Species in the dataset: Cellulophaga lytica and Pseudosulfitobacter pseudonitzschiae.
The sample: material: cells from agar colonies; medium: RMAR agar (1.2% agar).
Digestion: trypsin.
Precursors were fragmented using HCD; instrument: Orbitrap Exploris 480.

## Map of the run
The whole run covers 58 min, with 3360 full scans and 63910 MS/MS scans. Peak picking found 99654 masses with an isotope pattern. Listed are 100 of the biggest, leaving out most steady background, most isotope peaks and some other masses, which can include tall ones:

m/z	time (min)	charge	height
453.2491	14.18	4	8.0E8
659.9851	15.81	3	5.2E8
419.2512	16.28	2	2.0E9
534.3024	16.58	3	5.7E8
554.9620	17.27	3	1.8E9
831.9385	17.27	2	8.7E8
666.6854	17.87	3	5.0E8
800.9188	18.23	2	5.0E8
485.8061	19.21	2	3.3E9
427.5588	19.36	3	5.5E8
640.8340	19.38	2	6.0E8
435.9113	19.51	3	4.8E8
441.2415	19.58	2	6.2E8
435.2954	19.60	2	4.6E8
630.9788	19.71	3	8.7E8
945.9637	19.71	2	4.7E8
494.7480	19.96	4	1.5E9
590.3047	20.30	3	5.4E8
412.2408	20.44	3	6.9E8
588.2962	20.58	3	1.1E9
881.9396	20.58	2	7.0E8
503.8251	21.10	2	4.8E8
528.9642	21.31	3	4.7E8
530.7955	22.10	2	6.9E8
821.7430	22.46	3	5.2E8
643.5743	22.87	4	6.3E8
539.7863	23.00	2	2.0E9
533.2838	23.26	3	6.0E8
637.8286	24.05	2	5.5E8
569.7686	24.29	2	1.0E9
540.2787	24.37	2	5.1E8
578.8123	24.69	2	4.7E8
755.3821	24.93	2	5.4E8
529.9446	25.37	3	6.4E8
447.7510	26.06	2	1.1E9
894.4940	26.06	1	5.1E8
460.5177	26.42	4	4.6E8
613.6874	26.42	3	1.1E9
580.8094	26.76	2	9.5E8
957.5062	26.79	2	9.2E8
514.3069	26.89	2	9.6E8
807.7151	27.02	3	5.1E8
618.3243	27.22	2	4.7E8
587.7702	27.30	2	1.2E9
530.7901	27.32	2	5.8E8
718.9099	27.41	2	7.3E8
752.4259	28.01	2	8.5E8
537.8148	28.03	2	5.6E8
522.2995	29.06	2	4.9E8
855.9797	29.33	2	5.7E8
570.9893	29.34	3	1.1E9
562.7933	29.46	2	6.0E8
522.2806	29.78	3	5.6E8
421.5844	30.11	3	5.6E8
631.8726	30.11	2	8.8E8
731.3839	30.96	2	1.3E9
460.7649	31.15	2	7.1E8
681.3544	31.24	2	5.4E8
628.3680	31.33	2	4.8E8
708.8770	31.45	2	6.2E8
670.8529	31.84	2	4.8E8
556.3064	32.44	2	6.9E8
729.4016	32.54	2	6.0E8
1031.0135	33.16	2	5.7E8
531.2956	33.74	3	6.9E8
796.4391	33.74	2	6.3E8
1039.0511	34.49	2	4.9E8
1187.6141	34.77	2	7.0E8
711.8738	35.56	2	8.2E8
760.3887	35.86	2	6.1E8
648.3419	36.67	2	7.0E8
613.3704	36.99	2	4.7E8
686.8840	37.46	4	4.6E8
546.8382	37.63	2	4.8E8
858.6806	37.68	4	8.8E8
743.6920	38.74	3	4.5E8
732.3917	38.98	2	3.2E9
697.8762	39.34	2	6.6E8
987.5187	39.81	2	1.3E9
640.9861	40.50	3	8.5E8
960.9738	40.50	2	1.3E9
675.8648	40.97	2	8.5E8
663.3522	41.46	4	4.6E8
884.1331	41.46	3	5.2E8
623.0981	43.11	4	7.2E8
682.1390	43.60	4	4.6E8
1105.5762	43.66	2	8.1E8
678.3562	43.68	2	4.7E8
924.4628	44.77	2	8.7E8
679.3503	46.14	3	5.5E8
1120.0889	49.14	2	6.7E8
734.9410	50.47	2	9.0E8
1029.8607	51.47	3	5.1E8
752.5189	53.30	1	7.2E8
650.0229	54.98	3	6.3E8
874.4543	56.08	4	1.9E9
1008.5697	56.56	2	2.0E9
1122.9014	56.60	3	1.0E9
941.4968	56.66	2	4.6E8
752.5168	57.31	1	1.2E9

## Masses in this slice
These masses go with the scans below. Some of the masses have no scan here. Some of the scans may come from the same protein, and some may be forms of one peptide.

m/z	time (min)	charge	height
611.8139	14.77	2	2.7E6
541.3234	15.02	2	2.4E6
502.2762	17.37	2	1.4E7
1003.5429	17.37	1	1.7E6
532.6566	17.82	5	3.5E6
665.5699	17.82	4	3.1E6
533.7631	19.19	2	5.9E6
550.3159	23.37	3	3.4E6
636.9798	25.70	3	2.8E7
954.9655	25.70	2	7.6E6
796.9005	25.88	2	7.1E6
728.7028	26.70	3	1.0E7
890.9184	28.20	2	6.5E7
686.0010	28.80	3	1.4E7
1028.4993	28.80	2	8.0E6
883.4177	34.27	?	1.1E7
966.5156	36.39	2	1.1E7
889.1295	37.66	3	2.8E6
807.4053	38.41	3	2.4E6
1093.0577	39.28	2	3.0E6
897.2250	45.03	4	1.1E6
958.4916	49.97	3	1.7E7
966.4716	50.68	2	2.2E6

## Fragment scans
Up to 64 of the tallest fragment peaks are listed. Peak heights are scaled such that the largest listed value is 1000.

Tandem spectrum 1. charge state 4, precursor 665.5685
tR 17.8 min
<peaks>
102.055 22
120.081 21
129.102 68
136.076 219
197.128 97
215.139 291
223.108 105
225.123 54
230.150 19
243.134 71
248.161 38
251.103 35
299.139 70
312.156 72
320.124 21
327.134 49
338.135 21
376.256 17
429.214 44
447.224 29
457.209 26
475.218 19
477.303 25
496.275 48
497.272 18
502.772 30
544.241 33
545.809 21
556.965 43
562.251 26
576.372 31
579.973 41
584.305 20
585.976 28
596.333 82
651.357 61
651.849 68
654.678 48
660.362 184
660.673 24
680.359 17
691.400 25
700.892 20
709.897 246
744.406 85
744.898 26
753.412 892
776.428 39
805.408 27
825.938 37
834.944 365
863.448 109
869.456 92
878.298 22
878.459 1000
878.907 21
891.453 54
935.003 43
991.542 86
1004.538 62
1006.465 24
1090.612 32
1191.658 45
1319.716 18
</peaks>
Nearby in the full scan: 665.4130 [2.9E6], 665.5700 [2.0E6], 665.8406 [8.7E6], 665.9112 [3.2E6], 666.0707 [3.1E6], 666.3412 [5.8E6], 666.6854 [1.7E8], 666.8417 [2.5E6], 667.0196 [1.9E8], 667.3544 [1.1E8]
Best hit: FSISNVDGESEAASHHSPVHHSLSK (60%); else another sequence or form (40%)
Fragment matches:
102.06  imm(E)
120.08  imm(F)
129.10  y1-H2O
496.28  y9++
991.54  y9
1006.47  y19++

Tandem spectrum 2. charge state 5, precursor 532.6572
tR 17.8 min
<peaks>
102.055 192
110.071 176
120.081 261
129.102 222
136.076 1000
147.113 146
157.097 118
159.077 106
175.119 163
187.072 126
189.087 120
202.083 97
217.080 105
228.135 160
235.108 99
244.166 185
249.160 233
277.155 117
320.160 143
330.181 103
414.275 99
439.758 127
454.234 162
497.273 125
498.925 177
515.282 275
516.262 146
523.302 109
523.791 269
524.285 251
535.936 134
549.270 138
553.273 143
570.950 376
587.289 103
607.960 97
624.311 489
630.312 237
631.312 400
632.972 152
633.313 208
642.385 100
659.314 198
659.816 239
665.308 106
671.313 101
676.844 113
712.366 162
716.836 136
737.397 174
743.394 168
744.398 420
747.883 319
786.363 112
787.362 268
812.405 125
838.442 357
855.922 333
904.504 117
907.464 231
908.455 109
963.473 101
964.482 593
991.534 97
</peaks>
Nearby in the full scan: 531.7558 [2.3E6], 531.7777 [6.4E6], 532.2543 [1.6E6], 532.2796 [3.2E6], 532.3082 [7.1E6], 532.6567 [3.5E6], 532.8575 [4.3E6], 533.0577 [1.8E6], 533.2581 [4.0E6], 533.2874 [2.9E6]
Best hit: FSISNVDGESEAASHHSPVHHSLSK (99%)
Fragment matches:
102.06  imm(E)
110.07  imm(H)
120.08  imm(F)
129.10  y1-H2O
147.11  y1
235.11  b2
330.18  b3-H2O
498.93  y14+++
549.27  b5
570.95  y16+++
631.31  b6-NH3
632.97  y18+++
671.31  y19+++
676.84  y12++
712.37  y13++
747.88  y14++
812.41  y15++
855.92  y16++
904.50  y8
991.53  y9
Likely co-fragmented peptide: LNTIASQYR (2+), giving y1 175.12, b2 228.14, y4 553.27, y5 624.31, y6 737.40, y7 838.44

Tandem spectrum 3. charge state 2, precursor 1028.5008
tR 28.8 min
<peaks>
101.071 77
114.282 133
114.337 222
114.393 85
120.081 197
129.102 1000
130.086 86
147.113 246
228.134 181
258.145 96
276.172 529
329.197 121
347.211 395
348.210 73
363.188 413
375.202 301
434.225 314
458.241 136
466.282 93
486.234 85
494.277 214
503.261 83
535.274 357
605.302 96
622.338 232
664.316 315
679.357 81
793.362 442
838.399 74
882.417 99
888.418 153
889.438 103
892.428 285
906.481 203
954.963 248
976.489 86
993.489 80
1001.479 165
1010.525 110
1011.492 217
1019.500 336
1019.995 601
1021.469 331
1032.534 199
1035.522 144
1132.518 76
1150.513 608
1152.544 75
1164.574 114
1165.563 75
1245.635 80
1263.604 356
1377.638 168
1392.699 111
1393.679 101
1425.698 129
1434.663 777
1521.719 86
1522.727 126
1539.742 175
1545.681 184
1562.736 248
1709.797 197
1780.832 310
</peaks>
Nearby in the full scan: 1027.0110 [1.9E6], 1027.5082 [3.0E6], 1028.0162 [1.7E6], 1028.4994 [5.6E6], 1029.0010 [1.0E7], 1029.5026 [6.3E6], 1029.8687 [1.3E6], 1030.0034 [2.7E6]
Best hit: FKAFQGNIEEVEETASEK (99%)
Fragment matches:
101.07  imm(Q)
120.08  imm(F)
129.10  y1-H2O
130.09  y1-NH3
147.11  y1
228.13  int(NI)
258.15  y2-H2O
276.17  b2
329.20  b3-H2O
347.21  b3
363.19  y3
434.23  y4
466.28  a4
494.28  b4
535.27  y5
605.30  b5-NH3
622.34  b5
664.32  y6
679.36  b6
793.36  y7
838.40  b15-H2O++
882.42  b16-NH3++
892.43  y8
906.48  b8
954.96  y17++
1019.50  prec-H2O++
1020.00  prec-NH3++
1021.47  y9
1035.52  b9
1132.52  y10-H2O
1150.51  y10
1164.57  b10
1245.64  b11-H2O
1263.60  y11
1377.64  y12
1392.70  b12
1434.66  y13
1521.72  b13
1522.73  b13 isotope
1545.68  y14-NH3
1562.74  y14
1709.80  y15
1780.83  b16

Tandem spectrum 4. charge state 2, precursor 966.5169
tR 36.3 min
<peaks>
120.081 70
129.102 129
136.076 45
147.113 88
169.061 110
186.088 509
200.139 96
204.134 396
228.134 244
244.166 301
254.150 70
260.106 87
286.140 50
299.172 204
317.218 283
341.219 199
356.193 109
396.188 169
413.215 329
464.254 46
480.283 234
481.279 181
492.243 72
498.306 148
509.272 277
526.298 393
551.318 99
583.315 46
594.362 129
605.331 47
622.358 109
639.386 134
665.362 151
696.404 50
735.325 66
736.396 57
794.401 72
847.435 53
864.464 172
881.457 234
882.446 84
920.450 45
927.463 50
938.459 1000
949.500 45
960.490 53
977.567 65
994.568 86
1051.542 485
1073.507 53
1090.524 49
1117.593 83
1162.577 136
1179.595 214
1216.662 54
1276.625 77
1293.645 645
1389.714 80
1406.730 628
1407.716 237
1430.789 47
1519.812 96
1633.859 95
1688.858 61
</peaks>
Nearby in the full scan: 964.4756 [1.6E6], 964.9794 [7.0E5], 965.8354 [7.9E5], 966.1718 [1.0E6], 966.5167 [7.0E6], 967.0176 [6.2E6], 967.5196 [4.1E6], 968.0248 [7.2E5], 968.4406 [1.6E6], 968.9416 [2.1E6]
Best hit: GQINILNQIGSENAYIGK (99%)
Fragment matches:
129.10  y1-H2O
136.08  imm(Y)
147.11  y1
169.06  b2-NH3
186.09  b2
200.14  int(IN-CO)
204.13  y2
228.13  int(IN)
299.17  b3
317.22  y3
341.22  int(INI)
356.19  int(QIN)
396.19  b4-NH3
413.22  b4
480.28  y4
498.31  a5
509.27  b5-NH3
526.30  b5
551.32  y5
622.36  b6-NH3
639.39  b6
665.36  y6
736.40  b7-NH3
794.40  y7
864.46  b8-NH3
920.45  y9-H2O
938.46  y9
994.57  b9
1051.54  y10
1162.58  y11-NH3
1179.60  y11
1276.63  y12-NH3
1293.65  y12
1389.71  y13-NH3
1406.73  y13
1519.81  y14
1633.86  y15

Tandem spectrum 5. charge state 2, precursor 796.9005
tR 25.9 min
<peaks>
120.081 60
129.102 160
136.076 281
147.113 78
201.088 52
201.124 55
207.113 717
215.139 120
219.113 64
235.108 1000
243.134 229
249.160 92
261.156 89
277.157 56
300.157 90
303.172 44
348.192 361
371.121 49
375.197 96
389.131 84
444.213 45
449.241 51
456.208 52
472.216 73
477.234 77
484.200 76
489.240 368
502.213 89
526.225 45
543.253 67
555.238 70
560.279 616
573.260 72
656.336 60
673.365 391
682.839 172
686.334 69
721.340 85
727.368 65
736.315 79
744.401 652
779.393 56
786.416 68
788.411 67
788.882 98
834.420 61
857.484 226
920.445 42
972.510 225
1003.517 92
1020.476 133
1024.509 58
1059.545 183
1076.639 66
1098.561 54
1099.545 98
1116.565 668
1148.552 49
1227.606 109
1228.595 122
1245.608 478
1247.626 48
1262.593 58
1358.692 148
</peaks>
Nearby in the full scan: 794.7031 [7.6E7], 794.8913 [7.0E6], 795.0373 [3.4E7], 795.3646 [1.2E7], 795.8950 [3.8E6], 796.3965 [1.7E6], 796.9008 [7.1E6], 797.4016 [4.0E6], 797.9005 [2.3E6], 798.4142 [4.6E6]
Best hit: AYLEGSDIALANNNK (99%)
Fragment matches:
129.10  y1-H2O
136.08  imm(Y)
147.11  y1
207.11  a2
215.14  int(LE-CO)
235.11  b2
243.13  int(LE)
249.16  int(YL-CO)
261.16  y2
277.16  int(YL)
300.16  int(LEG)
348.19  b3
375.20  y3
389.13  int(EGSD)
449.24  a4
472.22  y4-NH3
477.23  b4
489.24  y4
543.25  y5-NH3
560.28  y5
656.34  y6-NH3
673.37  y6
727.37  y7-NH3
736.32  b7
744.40  y7
857.48  y8
920.45  b9
972.51  y9
1059.55  y10
1098.56  y11-H2O
1099.55  y11-NH3
1116.57  y11
1227.61  y12-H2O
1245.61  y12
1358.69  y13

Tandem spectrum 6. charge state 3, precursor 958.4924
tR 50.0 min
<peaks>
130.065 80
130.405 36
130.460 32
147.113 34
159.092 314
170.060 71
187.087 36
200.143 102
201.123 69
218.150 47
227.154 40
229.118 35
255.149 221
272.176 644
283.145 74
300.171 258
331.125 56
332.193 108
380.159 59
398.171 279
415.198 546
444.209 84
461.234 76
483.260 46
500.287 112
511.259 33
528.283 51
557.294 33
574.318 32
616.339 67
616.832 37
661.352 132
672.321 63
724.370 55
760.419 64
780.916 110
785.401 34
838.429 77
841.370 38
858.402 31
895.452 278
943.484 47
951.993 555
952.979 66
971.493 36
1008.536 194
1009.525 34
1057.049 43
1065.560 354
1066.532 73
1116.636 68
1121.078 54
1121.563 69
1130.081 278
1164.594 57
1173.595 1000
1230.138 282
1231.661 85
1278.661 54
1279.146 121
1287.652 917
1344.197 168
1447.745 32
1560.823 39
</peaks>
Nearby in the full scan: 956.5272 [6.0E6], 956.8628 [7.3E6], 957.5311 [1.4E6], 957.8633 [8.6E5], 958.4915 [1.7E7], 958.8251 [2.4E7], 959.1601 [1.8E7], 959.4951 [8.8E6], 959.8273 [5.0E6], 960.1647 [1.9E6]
Best hit: WLDISENILNDLTDDRTVVSLENAK (99%)
Fragment matches:
147.11  y1
159.09  imm(W)
201.12  y2-NH3
218.15  y2
229.12  int(LD)
272.18  a2
300.17  b2
331.13  int(SEN)
332.19  y3
415.20  b3
444.21  y4-NH3
461.23  y4
500.29  a4
528.28  b4
557.29  y5-NH3
574.32  y5
616.34  y11++
661.35  y6
724.37  y13++
760.42  y7
780.92  y14++
838.43  y15++
841.37  b7-NH3
858.40  b7
895.45  y16++
943.48  y17-NH3++
951.99  y17++
971.49  b8
1008.54  y18++
1057.05  y19-NH3++
1065.56  y19++
1116.64  y10
1121.08  y20-H2O++
1121.56  y20-NH3++
1130.08  y20++
1164.59  y21-H2O++
1173.60  y21++
1230.14  y22++
1231.66  y11
1279.15  y23-NH3++
1287.65  y23++
1344.20  y24++
1447.75  y13
1560.82  y14

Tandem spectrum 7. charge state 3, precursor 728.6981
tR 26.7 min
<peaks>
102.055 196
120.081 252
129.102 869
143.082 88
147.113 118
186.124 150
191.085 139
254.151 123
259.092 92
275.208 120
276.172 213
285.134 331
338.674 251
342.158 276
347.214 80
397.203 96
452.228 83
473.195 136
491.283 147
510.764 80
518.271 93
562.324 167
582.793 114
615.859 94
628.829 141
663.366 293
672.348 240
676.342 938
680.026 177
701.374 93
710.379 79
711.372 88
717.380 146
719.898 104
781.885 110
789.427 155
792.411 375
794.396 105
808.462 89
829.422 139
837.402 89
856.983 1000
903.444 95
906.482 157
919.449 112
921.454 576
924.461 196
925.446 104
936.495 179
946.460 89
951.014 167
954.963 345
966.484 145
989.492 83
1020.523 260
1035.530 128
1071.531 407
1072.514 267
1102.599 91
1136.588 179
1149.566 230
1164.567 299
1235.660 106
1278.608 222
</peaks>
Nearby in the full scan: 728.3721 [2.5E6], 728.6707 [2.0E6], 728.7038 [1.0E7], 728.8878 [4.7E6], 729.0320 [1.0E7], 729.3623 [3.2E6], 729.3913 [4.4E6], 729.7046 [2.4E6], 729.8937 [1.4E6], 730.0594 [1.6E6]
Compared with scan 3, the neutral mass is about 128.09 Da heavier. Shared peaks include scan 3's b2, b8, b9, b10 and y1. Shifted by that mass: that scan's y3 to 491.28 (y4 here), y4 to 562.32 (y5 here), y5 to 663.37 (y6 here), y6 to 792.41 (y7 here), y7 to 921.45 (y8 here).
Best hit: FKAFQGNIEEVEETASEKK (99%)
Fragment matches:
102.06  imm(E)
120.08  imm(F)
129.10  y1-H2O
147.11  y1
275.21  y2
276.17  b2
397.20  b7++
452.23  y8-H2O++
491.28  y4
510.76  y9++
518.27  b9++
562.32  y5
582.79  b10++
663.37  y6
781.89  y14++
792.41  y7
837.40  y15-NH3++
903.44  y8-H2O
906.48  b8
919.45  y16++
921.45  y8
946.46  y17-NH3++
954.96  y17++
1020.52  y9
1035.53  b9
1149.57  y10
1164.57  b10
1278.61  y11
Likely co-fragmented peptide: FHGMPPAIVVGIHQQAQQAR (3+), giving b2 285.13, b3 342.16, b4 473.20, y6 701.37, y8 966.48, y10 1136.59, y11 1235.66

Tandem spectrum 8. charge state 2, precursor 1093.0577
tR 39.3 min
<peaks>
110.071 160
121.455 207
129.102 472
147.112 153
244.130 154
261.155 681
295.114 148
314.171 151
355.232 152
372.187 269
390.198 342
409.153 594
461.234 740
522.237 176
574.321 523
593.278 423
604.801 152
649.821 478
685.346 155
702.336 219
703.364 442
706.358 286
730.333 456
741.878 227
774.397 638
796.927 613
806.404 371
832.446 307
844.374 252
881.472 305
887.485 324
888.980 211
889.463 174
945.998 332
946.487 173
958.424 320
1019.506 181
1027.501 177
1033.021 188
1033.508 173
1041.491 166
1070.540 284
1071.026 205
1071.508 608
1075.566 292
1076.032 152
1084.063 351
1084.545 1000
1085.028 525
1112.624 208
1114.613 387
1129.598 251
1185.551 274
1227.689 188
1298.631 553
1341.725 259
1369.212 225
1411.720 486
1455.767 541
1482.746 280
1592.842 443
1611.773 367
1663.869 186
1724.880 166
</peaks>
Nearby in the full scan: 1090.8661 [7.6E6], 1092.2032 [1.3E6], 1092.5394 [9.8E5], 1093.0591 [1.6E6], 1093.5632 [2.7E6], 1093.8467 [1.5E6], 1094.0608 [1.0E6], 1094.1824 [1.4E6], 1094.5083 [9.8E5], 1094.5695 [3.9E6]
Best hit: MYNLAHNNINLLAELAENK (99%)
Fragment matches:
110.07  imm(H)
129.10  y1-H2O
147.11  y1
244.13  y2-NH3
261.16  y2
295.11  b2
314.17  int(LAE)
372.19  y3-H2O
390.20  y3
409.15  b3
461.23  y4
522.24  b4
574.32  y5
593.28  b5
649.82  b11++
685.35  y6-H2O
702.34  a6
703.36  y6
706.36  b12++
730.33  b6
741.88  b13++
774.40  y7
796.93  y14++
806.40  b14++
832.45  y15++
844.37  b7
887.49  y8
888.98  y16++
889.46  b16-H2O++
946.00  y17++
958.42  b8
1071.51  b9
1084.06  prec-H2O++
1084.55  prec-NH3++
1114.61  y10
1185.55  b10
1227.69  y11
1298.63  b11
1341.73  y12
1411.72  b12
1455.77  y13
1482.75  b13
1592.84  y14
1611.77  b14
1663.87  y15
1724.88  b15

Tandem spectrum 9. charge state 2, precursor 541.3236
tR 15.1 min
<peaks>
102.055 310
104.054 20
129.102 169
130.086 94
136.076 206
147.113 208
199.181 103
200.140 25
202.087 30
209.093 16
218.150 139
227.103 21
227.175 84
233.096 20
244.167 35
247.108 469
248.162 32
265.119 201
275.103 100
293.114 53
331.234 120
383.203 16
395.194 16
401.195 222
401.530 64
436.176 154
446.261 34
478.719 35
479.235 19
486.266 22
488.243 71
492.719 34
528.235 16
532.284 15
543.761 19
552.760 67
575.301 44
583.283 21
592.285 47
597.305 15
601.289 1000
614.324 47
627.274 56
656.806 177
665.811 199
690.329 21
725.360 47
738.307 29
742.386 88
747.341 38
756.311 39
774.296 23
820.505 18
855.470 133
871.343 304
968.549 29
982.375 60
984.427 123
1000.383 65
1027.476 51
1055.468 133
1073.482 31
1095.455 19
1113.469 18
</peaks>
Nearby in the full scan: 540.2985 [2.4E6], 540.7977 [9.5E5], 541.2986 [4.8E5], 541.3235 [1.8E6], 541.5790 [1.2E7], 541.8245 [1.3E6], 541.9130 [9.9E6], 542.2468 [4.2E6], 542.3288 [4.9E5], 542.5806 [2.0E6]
Best hit: ILIQQNQPK (90%)
Fragment matches:
129.10  y1-H2O
130.09  y1-NH3
147.11  y1
199.18  a2
227.18  b2
244.17  y2
486.27  y4
597.31  y5-NH3
614.32  y5
725.36  y6-NH3
742.39  y6
855.47  y7
968.55  y8
Likely co-fragmented peptide: EYEPEREDEDLAK (3+), giving y2 218.15, b2 293.11, y3 331.23, y4 446.26, y5 575.30, y6 690.33

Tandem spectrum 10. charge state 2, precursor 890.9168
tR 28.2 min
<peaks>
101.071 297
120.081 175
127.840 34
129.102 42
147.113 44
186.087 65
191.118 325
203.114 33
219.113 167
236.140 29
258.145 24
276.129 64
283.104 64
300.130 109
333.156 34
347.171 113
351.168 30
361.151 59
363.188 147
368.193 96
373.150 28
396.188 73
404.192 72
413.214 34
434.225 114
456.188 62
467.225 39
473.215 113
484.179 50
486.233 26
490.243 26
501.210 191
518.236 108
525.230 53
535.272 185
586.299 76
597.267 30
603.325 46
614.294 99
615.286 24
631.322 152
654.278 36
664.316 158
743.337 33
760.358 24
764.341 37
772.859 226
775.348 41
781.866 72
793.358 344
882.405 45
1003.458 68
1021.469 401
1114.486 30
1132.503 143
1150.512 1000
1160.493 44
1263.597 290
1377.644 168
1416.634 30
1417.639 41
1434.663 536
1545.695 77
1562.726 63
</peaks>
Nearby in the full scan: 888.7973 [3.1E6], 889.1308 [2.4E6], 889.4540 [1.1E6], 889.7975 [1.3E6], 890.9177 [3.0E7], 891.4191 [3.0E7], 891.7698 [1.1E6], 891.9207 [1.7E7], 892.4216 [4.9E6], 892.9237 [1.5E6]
Against scan 3, the neutral mass is about 275.17 Da lighter. The peaks in common include scan 3's y6, y7, y9, y10, y11, y12, y13 and y14. Shifted by that mass: that scan's b4 to 219.11 (b2 here), b5 to 347.17 (b3 here), b6 to 404.19 (b4 here), b8 to 631.32 (b6 here), b9 to 760.36 (b7 here).
Best hit: AFQGNIEEVEETASEK (99%)
Fragment matches:
101.07  imm(Q)
120.08  imm(F)
129.10  y1-H2O
147.11  y1
186.09  int(QG)
191.12  a2
219.11  b2
258.15  y2-H2O
300.13  int(QGN)
333.16  int(FQG)
347.17  b3
363.19  y3
404.19  b4
413.21  int(QGNI)
434.23  y4
490.24  a5
501.21  b5-NH3
518.24  b5
535.27  y5
603.33  a6
614.29  b6-NH3
631.32  b6
664.32  y6
743.34  b7-NH3
760.36  b7
772.86  y14-H2O++
775.35  y7-H2O
781.87  y14++
793.36  y7
882.41  prec-NH3++
1003.46  y9-H2O
1021.47  y9
1132.50  y10-H2O
1150.51  y10
1263.60  y11
1377.64  y12
1417.64  y13-NH3
1434.66  y13
1545.70  y14-NH3
1562.73  y14

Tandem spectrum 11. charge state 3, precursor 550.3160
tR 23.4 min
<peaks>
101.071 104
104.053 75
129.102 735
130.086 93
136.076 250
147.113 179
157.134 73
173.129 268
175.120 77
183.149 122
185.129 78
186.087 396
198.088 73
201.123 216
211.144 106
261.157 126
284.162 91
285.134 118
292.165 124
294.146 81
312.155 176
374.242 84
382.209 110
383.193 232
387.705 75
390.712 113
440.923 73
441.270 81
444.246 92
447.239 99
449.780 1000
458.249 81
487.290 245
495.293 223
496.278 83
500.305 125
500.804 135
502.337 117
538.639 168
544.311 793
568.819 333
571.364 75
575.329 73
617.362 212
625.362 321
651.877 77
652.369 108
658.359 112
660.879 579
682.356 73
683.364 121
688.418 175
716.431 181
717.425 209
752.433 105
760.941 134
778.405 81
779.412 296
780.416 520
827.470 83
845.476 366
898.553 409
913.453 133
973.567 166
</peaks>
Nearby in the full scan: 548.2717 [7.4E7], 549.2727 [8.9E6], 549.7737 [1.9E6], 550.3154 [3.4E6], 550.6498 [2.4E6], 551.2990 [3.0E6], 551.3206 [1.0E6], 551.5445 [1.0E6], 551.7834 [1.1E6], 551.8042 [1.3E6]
Best hit: QSIALYKEVDKLNK (99%)
Fragment matches:
101.07  a1
129.10  y1-H2O
130.09  y1-NH3
136.08  imm(Y)
147.11  y1
157.13  int(IA-CO)
173.13  int(SI-CO)
185.13  int(IA)
198.09  b2-H2O
201.12  int(SI)
261.16  y2
292.17  int(YK)
312.16  b3-NH3
374.24  y3
382.21  b4-H2O
383.19  b4-NH3
440.92  y11+++
458.25  b8-H2O++
487.29  y8++
495.29  b5-H2O
496.28  b5-NH3
502.34  y4
544.31  prec-H2O+++
568.82  y9++
617.36  y5
625.36  y10++
651.88  y11-H2O++
652.37  y11-NH3++
658.36  b6-H2O
660.88  y11++
716.43  y6
717.43  y12++
752.43  y13-NH3++
760.94  y13++
827.47  y7-H2O
845.48  y7
973.57  y8

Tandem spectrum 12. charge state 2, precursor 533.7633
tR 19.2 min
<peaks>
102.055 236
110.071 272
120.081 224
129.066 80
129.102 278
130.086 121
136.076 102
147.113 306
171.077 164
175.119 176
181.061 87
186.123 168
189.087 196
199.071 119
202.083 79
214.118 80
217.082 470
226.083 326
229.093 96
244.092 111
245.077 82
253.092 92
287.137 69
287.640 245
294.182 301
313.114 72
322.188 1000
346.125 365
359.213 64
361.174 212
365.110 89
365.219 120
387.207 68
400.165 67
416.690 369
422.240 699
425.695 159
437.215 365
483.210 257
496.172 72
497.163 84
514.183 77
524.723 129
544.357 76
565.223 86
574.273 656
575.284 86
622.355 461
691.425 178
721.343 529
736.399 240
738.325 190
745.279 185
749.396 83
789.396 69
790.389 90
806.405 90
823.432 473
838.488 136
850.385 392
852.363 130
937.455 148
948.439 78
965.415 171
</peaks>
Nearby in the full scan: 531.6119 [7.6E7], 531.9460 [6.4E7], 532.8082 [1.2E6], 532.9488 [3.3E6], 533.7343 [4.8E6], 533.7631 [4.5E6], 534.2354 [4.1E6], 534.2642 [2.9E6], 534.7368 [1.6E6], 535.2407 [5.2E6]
Best hit: ENSNSLGAFK (99%)
Fragment matches:
102.06  a1
120.08  imm(F)
129.10  y1-H2O
130.09  y1-NH3
147.11  y1
226.08  b2-H2O
244.09  b2
294.18  y2
313.11  b3-H2O
365.22  y3
422.24  y4
622.36  y6
736.40  y7
806.41  y8-NH3
823.43  y8
Likely co-fragmented peptide: TDEFHDFR (2+), giving y1 175.12, b2 217.08, y2 322.19, b3 346.13, y3 437.22, y4 574.27, y5 721.34, b6 745.28, y6 850.39, y7 965.42

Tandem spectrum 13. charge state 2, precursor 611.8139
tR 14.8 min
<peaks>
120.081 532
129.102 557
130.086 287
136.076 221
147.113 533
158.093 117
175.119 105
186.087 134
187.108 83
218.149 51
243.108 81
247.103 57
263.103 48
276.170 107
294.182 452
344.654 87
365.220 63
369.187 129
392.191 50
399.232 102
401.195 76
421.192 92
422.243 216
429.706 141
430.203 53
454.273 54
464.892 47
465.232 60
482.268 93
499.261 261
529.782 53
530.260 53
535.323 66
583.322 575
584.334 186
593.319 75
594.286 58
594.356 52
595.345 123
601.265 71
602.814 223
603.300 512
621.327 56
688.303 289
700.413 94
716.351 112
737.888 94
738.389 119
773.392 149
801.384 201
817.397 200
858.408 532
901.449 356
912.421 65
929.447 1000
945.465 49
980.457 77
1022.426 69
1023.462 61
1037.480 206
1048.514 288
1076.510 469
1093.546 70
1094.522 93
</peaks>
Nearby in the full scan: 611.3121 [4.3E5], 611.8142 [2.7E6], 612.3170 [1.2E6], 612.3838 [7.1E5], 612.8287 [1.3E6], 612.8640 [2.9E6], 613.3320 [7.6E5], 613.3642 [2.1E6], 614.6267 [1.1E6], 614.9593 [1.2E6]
Relative to scan 12, this peptide measures about 156.10 Da heavier. Recurring here: scan 12's y1, y2, y3 and y4.
Best hit: RENSNSLGAFK (99%)
Fragment matches:
120.08  imm(F)
129.10  y1-H2O
130.09  y1-NH3
147.11  y1
276.17  y2-H2O
294.18  y2
344.65  b6++
365.22  y3
392.19  b7-H2O++
401.20  b7++
421.19  b8-NH3++
422.24  y4
429.71  b8++
465.23  b9++
535.32  y5
601.27  b5
602.81  prec-H2O++
603.30  prec-NH3++
688.30  b6
773.39  a7
801.38  b7
858.41  b8
901.45  a9
912.42  b9-NH3
929.45  b9
1048.51  y10-H2O
1076.51  b10
Likely co-fragmented peptide: NAGYTSVMSHR (2+), giving y1 175.12, b2 186.09, b3 243.11, y6 716.35, y7 817.40, y8 980.46, y9 1037.48

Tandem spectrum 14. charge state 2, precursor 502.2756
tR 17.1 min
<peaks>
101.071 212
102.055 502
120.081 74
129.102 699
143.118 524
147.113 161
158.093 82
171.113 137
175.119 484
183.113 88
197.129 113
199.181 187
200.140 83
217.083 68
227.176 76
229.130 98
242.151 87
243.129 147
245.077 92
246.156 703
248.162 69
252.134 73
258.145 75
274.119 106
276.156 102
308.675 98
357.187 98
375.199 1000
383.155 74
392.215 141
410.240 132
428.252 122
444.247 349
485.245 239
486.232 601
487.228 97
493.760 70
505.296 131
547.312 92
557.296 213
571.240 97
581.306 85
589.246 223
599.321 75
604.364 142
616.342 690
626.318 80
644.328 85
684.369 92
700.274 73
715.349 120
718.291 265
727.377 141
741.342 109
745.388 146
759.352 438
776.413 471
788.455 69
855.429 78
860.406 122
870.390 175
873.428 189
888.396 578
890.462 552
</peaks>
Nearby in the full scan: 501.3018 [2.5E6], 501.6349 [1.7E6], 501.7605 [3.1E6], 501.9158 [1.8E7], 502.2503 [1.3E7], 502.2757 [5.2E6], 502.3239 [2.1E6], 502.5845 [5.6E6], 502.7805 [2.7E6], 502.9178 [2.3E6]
Best hit: TNQLDLATK (90%)
Fragment matches:
101.07  imm(Q)
129.10  y1-H2O
147.11  y1
248.16  y2
493.76  prec-NH3++
547.31  y5
788.46  y7
Likely co-fragmented peptide: GLKEESDELQEAR (3+), giving b2 171.11, y1 175.12, y2 246.16, y3 375.20, b4 428.25, b5 557.30, y5 616.34, b6 644.33, y6 745.39, b7 759.35, y7 860.41, b8 888.40

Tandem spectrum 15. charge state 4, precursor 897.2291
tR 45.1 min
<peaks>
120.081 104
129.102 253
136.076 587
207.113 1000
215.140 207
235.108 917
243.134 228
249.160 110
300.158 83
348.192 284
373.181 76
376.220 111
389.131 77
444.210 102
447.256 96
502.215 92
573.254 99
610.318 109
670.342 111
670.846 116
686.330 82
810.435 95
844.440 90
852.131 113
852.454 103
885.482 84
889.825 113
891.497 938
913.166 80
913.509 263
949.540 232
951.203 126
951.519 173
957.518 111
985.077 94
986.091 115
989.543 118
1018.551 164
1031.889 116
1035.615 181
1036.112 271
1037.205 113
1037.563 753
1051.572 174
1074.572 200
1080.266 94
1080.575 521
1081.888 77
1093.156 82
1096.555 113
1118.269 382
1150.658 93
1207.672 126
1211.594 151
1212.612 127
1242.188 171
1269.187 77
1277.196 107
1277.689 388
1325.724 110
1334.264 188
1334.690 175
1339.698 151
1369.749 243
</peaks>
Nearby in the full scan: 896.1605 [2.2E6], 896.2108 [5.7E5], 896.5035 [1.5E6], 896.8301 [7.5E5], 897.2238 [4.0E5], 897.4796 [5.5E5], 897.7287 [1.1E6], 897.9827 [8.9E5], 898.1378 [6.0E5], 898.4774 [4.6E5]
Best hit: AYLEGSDIALANNNKVLLSFIKDNTASLYATQK (90%)
Fragment matches:
120.08  imm(F)
129.10  y1-H2O
136.08  imm(Y)
207.11  a2
235.11  b2
300.16  int(LEG)
348.19  b3
376.22  y3
389.13  int(EGSD)
447.26  y4
610.32  y5
670.34  y12++
670.85  y12++ isotope
810.44  y7
913.17  y25+++
1037.21  y29+++
1096.56  y10
1211.59  y11
1277.20  y23++
1339.70  y12

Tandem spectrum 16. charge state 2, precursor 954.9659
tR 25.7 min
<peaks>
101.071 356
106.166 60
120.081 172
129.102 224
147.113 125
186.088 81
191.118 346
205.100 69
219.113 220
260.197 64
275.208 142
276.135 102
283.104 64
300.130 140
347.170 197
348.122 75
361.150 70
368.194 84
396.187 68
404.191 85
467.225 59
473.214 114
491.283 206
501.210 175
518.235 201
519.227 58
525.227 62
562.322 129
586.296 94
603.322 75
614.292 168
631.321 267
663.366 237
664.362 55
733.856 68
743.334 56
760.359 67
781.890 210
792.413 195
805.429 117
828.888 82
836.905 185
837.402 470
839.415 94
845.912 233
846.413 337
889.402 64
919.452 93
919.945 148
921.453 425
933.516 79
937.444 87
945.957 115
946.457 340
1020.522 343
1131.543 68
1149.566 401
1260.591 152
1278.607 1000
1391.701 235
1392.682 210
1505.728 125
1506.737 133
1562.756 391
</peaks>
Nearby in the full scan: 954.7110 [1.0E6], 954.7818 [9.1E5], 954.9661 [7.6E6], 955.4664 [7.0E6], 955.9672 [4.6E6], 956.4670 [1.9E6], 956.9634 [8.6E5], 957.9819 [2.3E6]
Against scan 10, this peptide measures about 128.10 Da heavier. Shared peaks include scan 10's b2, b3, b4, b5, b6, b7 and y1. Moved by the same mass: that scan's y3 to 491.28 (y4 here), y4 to 562.32 (y5 here), y5 to 663.37 (y6 here), y6 to 792.41 (y7 here), y7 to 921.45 (y8 here).
Best hit: AFQGNIEEVEETASEKK (99%)
Fragment matches:
101.07  imm(Q)
120.08  imm(F)
129.10  y1-H2O
147.11  y1
186.09  int(QG)
191.12  a2
219.11  b2
275.21  y2
276.14  int(FQ)
300.13  int(QGN)
347.17  b3
404.19  b4
491.28  y4
501.21  b5-NH3
518.24  b5
562.32  y5
603.32  a6
614.29  b6-NH3
631.32  b6
663.37  y6
743.33  b7-NH3
760.36  b7
781.89  y14++
792.41  y7
836.91  y15-H2O++
837.40  y15-NH3++
845.91  y15++
846.41  y15++ isotope
889.40  b8
919.45  y16++
919.95  y16++ isotope
921.45  y8
945.96  prec-H2O++
946.46  prec-NH3++
1020.52  y9
1131.54  y10-H2O
1149.57  y10
1260.59  y11-H2O
1278.61  y11
1391.70  y12
1505.73  y13
1506.74  y13 isotope
1562.76  y14

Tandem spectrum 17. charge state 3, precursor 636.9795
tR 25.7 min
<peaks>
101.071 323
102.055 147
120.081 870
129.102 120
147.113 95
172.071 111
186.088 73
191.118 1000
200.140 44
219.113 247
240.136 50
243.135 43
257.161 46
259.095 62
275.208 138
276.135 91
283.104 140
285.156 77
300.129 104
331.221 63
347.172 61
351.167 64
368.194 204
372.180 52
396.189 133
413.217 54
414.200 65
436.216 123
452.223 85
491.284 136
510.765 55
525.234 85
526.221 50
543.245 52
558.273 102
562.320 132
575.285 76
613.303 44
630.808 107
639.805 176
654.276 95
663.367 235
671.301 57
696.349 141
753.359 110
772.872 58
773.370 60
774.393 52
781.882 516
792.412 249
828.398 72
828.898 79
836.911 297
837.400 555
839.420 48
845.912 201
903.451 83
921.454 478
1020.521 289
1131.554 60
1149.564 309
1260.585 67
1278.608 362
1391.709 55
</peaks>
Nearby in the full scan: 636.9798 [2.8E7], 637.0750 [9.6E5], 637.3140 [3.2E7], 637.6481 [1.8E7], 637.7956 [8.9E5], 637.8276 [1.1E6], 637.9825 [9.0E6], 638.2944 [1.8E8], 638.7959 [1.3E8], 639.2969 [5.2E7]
Same neutral mass as scan 16, in a different charge state and at about the same time. Shared peaks include that scan's y6, y7, y8, y9, y10, y11, y14++ and y15++.
Best hit: AFQGNIEEVEETASEKK (99%)
Fragment matches:
101.07  imm(Q)
102.06  imm(E)
120.08  imm(F)
129.10  y1-H2O
147.11  y1
172.07  int(GN)
186.09  int(QG)
191.12  a2
219.11  b2
243.14  int(IE)
259.10  int(EE)
275.21  y2
276.14  int(FQ)
285.16  int(GNI)
300.13  int(QGN)
347.17  b3
372.18  int(IEE)
413.22  int(QGNI)
414.20  int(GNIE)
452.22  y8-H2O++
491.28  y4
510.77  y9++
562.32  y5
575.29  y10++
613.30  y16+++
630.81  y11-H2O++
639.81  y11++
663.37  y6
696.35  y12++
772.87  y14-H2O++
773.37  y14-NH3++
774.39  y7-H2O
781.88  y14++
792.41  y7
836.91  y15-H2O++
837.40  y15-NH3++
845.91  y15++
903.45  y8-H2O
921.45  y8
1020.52  y9
1131.55  y10-H2O
1149.56  y10
1278.61  y11

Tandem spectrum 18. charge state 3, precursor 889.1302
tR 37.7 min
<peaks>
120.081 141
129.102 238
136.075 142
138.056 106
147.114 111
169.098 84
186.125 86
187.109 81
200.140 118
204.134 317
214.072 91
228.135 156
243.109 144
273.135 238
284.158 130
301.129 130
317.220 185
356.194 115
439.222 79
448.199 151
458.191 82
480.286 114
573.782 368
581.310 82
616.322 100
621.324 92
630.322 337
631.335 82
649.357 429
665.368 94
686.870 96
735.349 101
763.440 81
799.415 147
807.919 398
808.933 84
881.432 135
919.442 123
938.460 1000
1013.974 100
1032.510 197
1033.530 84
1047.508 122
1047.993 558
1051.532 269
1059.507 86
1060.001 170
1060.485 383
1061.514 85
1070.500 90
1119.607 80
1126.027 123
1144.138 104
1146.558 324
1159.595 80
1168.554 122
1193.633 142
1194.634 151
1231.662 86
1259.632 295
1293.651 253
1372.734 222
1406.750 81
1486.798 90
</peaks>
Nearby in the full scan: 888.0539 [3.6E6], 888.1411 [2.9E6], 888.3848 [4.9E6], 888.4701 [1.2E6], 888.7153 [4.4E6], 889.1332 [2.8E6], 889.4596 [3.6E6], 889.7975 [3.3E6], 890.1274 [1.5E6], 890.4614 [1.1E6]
Relative to scan 4, the neutral mass is about 733.35 Da heavier. Recurring here: that scan's y2, y3, y4, y6, y9, y10, y12 and y13. Moved by the same mass: that scan's b2 to 919.44 (b8 here), b3 to 1032.51 (b9 here), b4 to 1146.56 (b10 here), b5 to 1259.63 (b11 here), b6 to 1372.73 (b12 here).
Best hit: EGDYIRGQINILNQIGSENAYIGK (99%)
Fragment matches:
129.10  y1-H2O
136.08  imm(Y)
147.11  y1
186.13  y2-H2O
187.11  y2-NH3
200.14  int(IN-CO)
204.13  y2
228.14  int(IN)
243.11  int(NQ)
317.22  y3
356.19  int(QIN)
480.29  y4
573.78  b10++
581.31  y11-H2O++
621.32  b11-H2O++
630.32  b11++
665.37  y6
686.87  b12++
799.42  b14-NH3++
807.92  b14++
808.93  y15-NH3++
881.43  y8
919.44  b8
938.46  y9
1032.51  b9
1033.53  y10-H2O
1051.53  y10
1146.56  b10
1231.66  y22-NH3++
1259.63  b11
1293.65  y12
1372.73  b12
1406.75  y13

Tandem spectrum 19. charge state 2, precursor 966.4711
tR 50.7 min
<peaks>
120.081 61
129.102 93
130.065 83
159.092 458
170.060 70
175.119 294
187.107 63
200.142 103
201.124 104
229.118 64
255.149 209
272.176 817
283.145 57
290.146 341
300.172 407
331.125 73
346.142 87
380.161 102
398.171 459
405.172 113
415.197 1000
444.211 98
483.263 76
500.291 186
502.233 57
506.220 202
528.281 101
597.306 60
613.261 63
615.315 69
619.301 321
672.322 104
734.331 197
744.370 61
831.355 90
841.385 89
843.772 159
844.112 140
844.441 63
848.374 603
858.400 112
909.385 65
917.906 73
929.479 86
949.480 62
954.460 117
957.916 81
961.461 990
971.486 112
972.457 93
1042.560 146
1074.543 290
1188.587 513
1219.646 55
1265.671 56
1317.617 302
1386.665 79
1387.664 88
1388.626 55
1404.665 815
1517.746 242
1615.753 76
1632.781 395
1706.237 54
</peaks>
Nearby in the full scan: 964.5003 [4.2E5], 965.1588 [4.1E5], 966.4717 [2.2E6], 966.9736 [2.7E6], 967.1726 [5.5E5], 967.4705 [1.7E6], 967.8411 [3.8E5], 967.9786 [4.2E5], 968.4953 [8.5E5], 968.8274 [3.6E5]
Relative to scan 6, this peptide measures about 941.53 Da lighter. The peaks in common include that scan's b2, b3, b4, b7 and b8. Moved by the same mass: scan 6's y13 to 506.22 (y4 here), y14 to 619.30 (y5 here).
Best hit: WLDISENILNDLTDDR (99%)
Fragment matches:
159.09  imm(W)
175.12  y1
201.12  int(IS)
229.12  int(LD)
272.18  a2
290.15  y2
300.17  b2
331.13  int(SEN)
405.17  y3
415.20  b3
444.21  int(ISEN)
500.29  a4
506.22  y4
528.28  b4
597.31  b5-H2O
615.32  b5
619.30  y5
734.33  y6
831.36  y7-NH3
848.37  y7
858.40  b7
954.46  b8-NH3
961.46  y8
971.49  b8
1074.54  y9
1188.59  y10
1317.62  y11
1386.67  y12-H2O
1387.66  y12-H2O isotope
1404.67  y12
1517.75  y13
1615.75  y14-NH3
1632.78  y14

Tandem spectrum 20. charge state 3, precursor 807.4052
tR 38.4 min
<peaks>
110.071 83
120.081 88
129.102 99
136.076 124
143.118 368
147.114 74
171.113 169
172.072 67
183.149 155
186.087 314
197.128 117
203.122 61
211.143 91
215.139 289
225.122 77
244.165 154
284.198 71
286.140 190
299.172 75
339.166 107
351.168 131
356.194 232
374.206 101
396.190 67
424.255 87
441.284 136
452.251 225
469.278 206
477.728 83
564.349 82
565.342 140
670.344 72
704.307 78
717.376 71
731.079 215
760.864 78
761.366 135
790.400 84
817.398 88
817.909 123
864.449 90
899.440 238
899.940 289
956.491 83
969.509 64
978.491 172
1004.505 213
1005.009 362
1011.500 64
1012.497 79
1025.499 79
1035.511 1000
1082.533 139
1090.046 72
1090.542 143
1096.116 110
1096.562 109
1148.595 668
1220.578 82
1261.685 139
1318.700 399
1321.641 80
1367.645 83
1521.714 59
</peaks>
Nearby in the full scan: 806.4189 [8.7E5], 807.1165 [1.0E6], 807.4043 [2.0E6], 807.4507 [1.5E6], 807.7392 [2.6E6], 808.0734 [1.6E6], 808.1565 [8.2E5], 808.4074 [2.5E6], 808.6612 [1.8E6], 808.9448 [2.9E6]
Best hit: EIGNPIYIAETHANMSDIYIR (90%)
Fragment matches:
110.07  imm(H)
136.08  imm(Y)
215.14  a2
225.12  b2-H2O
396.19  b4-H2O
564.35  y4
760.86  y13++
761.37  y13++ isotope
817.40  y14++
1011.50  y8
1012.50  y8 isotope
1082.53  y9
1321.64  b12-NH3

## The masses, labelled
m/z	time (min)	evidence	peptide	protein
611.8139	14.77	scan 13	RENSNSLGAFK	histidine kinase (F0RE05)
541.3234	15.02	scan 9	ILIQQNQPK	histidine kinase (F0RE05)
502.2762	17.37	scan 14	TNQLDLATK	histidine kinase (F0RE05)
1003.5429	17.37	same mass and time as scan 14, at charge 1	TNQLDLATK	histidine kinase (F0RE05)
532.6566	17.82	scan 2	FSISNVDGESEAASHHSPVHHSLSK	Citrate transporter (F0RDU9)
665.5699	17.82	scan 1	FSISNVDGESEAASHHSPVHHSLSK (uncertain)	Citrate transporter (F0RDU9), if the peptide is right
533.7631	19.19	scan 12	ENSNSLGAFK	histidine kinase (F0RE05)
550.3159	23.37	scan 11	QSIALYKEVDKLNK	histidine kinase (F0RE05)
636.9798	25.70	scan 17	AFQGNIEEVEETASEKK	Citrate transporter (F0RDU9)
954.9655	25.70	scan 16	AFQGNIEEVEETASEKK	Citrate transporter (F0RDU9)
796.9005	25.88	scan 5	AYLEGSDIALANNNK	histidine kinase (F0RE05)
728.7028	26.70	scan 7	FKAFQGNIEEVEETASEKK	Citrate transporter (F0RDU9)
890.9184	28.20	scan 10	AFQGNIEEVEETASEK	Citrate transporter (F0RDU9)
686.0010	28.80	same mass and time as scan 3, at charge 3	FKAFQGNIEEVEETASEK	Citrate transporter (F0RDU9)
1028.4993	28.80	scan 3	FKAFQGNIEEVEETASEK	Citrate transporter (F0RDU9)
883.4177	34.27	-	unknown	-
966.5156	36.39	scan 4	GQINILNQIGSENAYIGK	histidine kinase (F0RE05)
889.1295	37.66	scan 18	EGDYIRGQINILNQIGSENAYIGK	histidine kinase (F0RE05)
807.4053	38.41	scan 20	EIGNPIYIAETHANMSDIYIR	histidine kinase (F0RE05)
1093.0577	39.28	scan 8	MYNLAHNNINLLAELAENK	histidine kinase (F0RE05)
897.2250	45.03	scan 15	AYLEGSDIALANNNKVLLSFIKDNTASLYATQK	histidine kinase (F0RE05)
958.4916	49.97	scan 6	WLDISENILNDLTDDRTVVSLENAK	histidine kinase (F0RE05)
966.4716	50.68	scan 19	WLDISENILNDLTDDR	histidine kinase (F0RE05)

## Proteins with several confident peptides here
- Scans 2, 3, 7, 10, 16 and 17: 5 peptides of Citrate transporter (Celly_2038, F0RDU9). These scans cover residues 211-229 and 281-305 of its 444 residues. Scan 1 may belong here too.
- Scans 4, 5, 6, 8, 9, 11, 12, 13, 14, 15, 18, 19 and 20: 13 peptides of histidine kinase (Celly_3143, F0RE05). These scans cover residues 127-150, 157-189, 193-236, 264-272, 277-301, 371-381 and 536-554 of its 684 residues.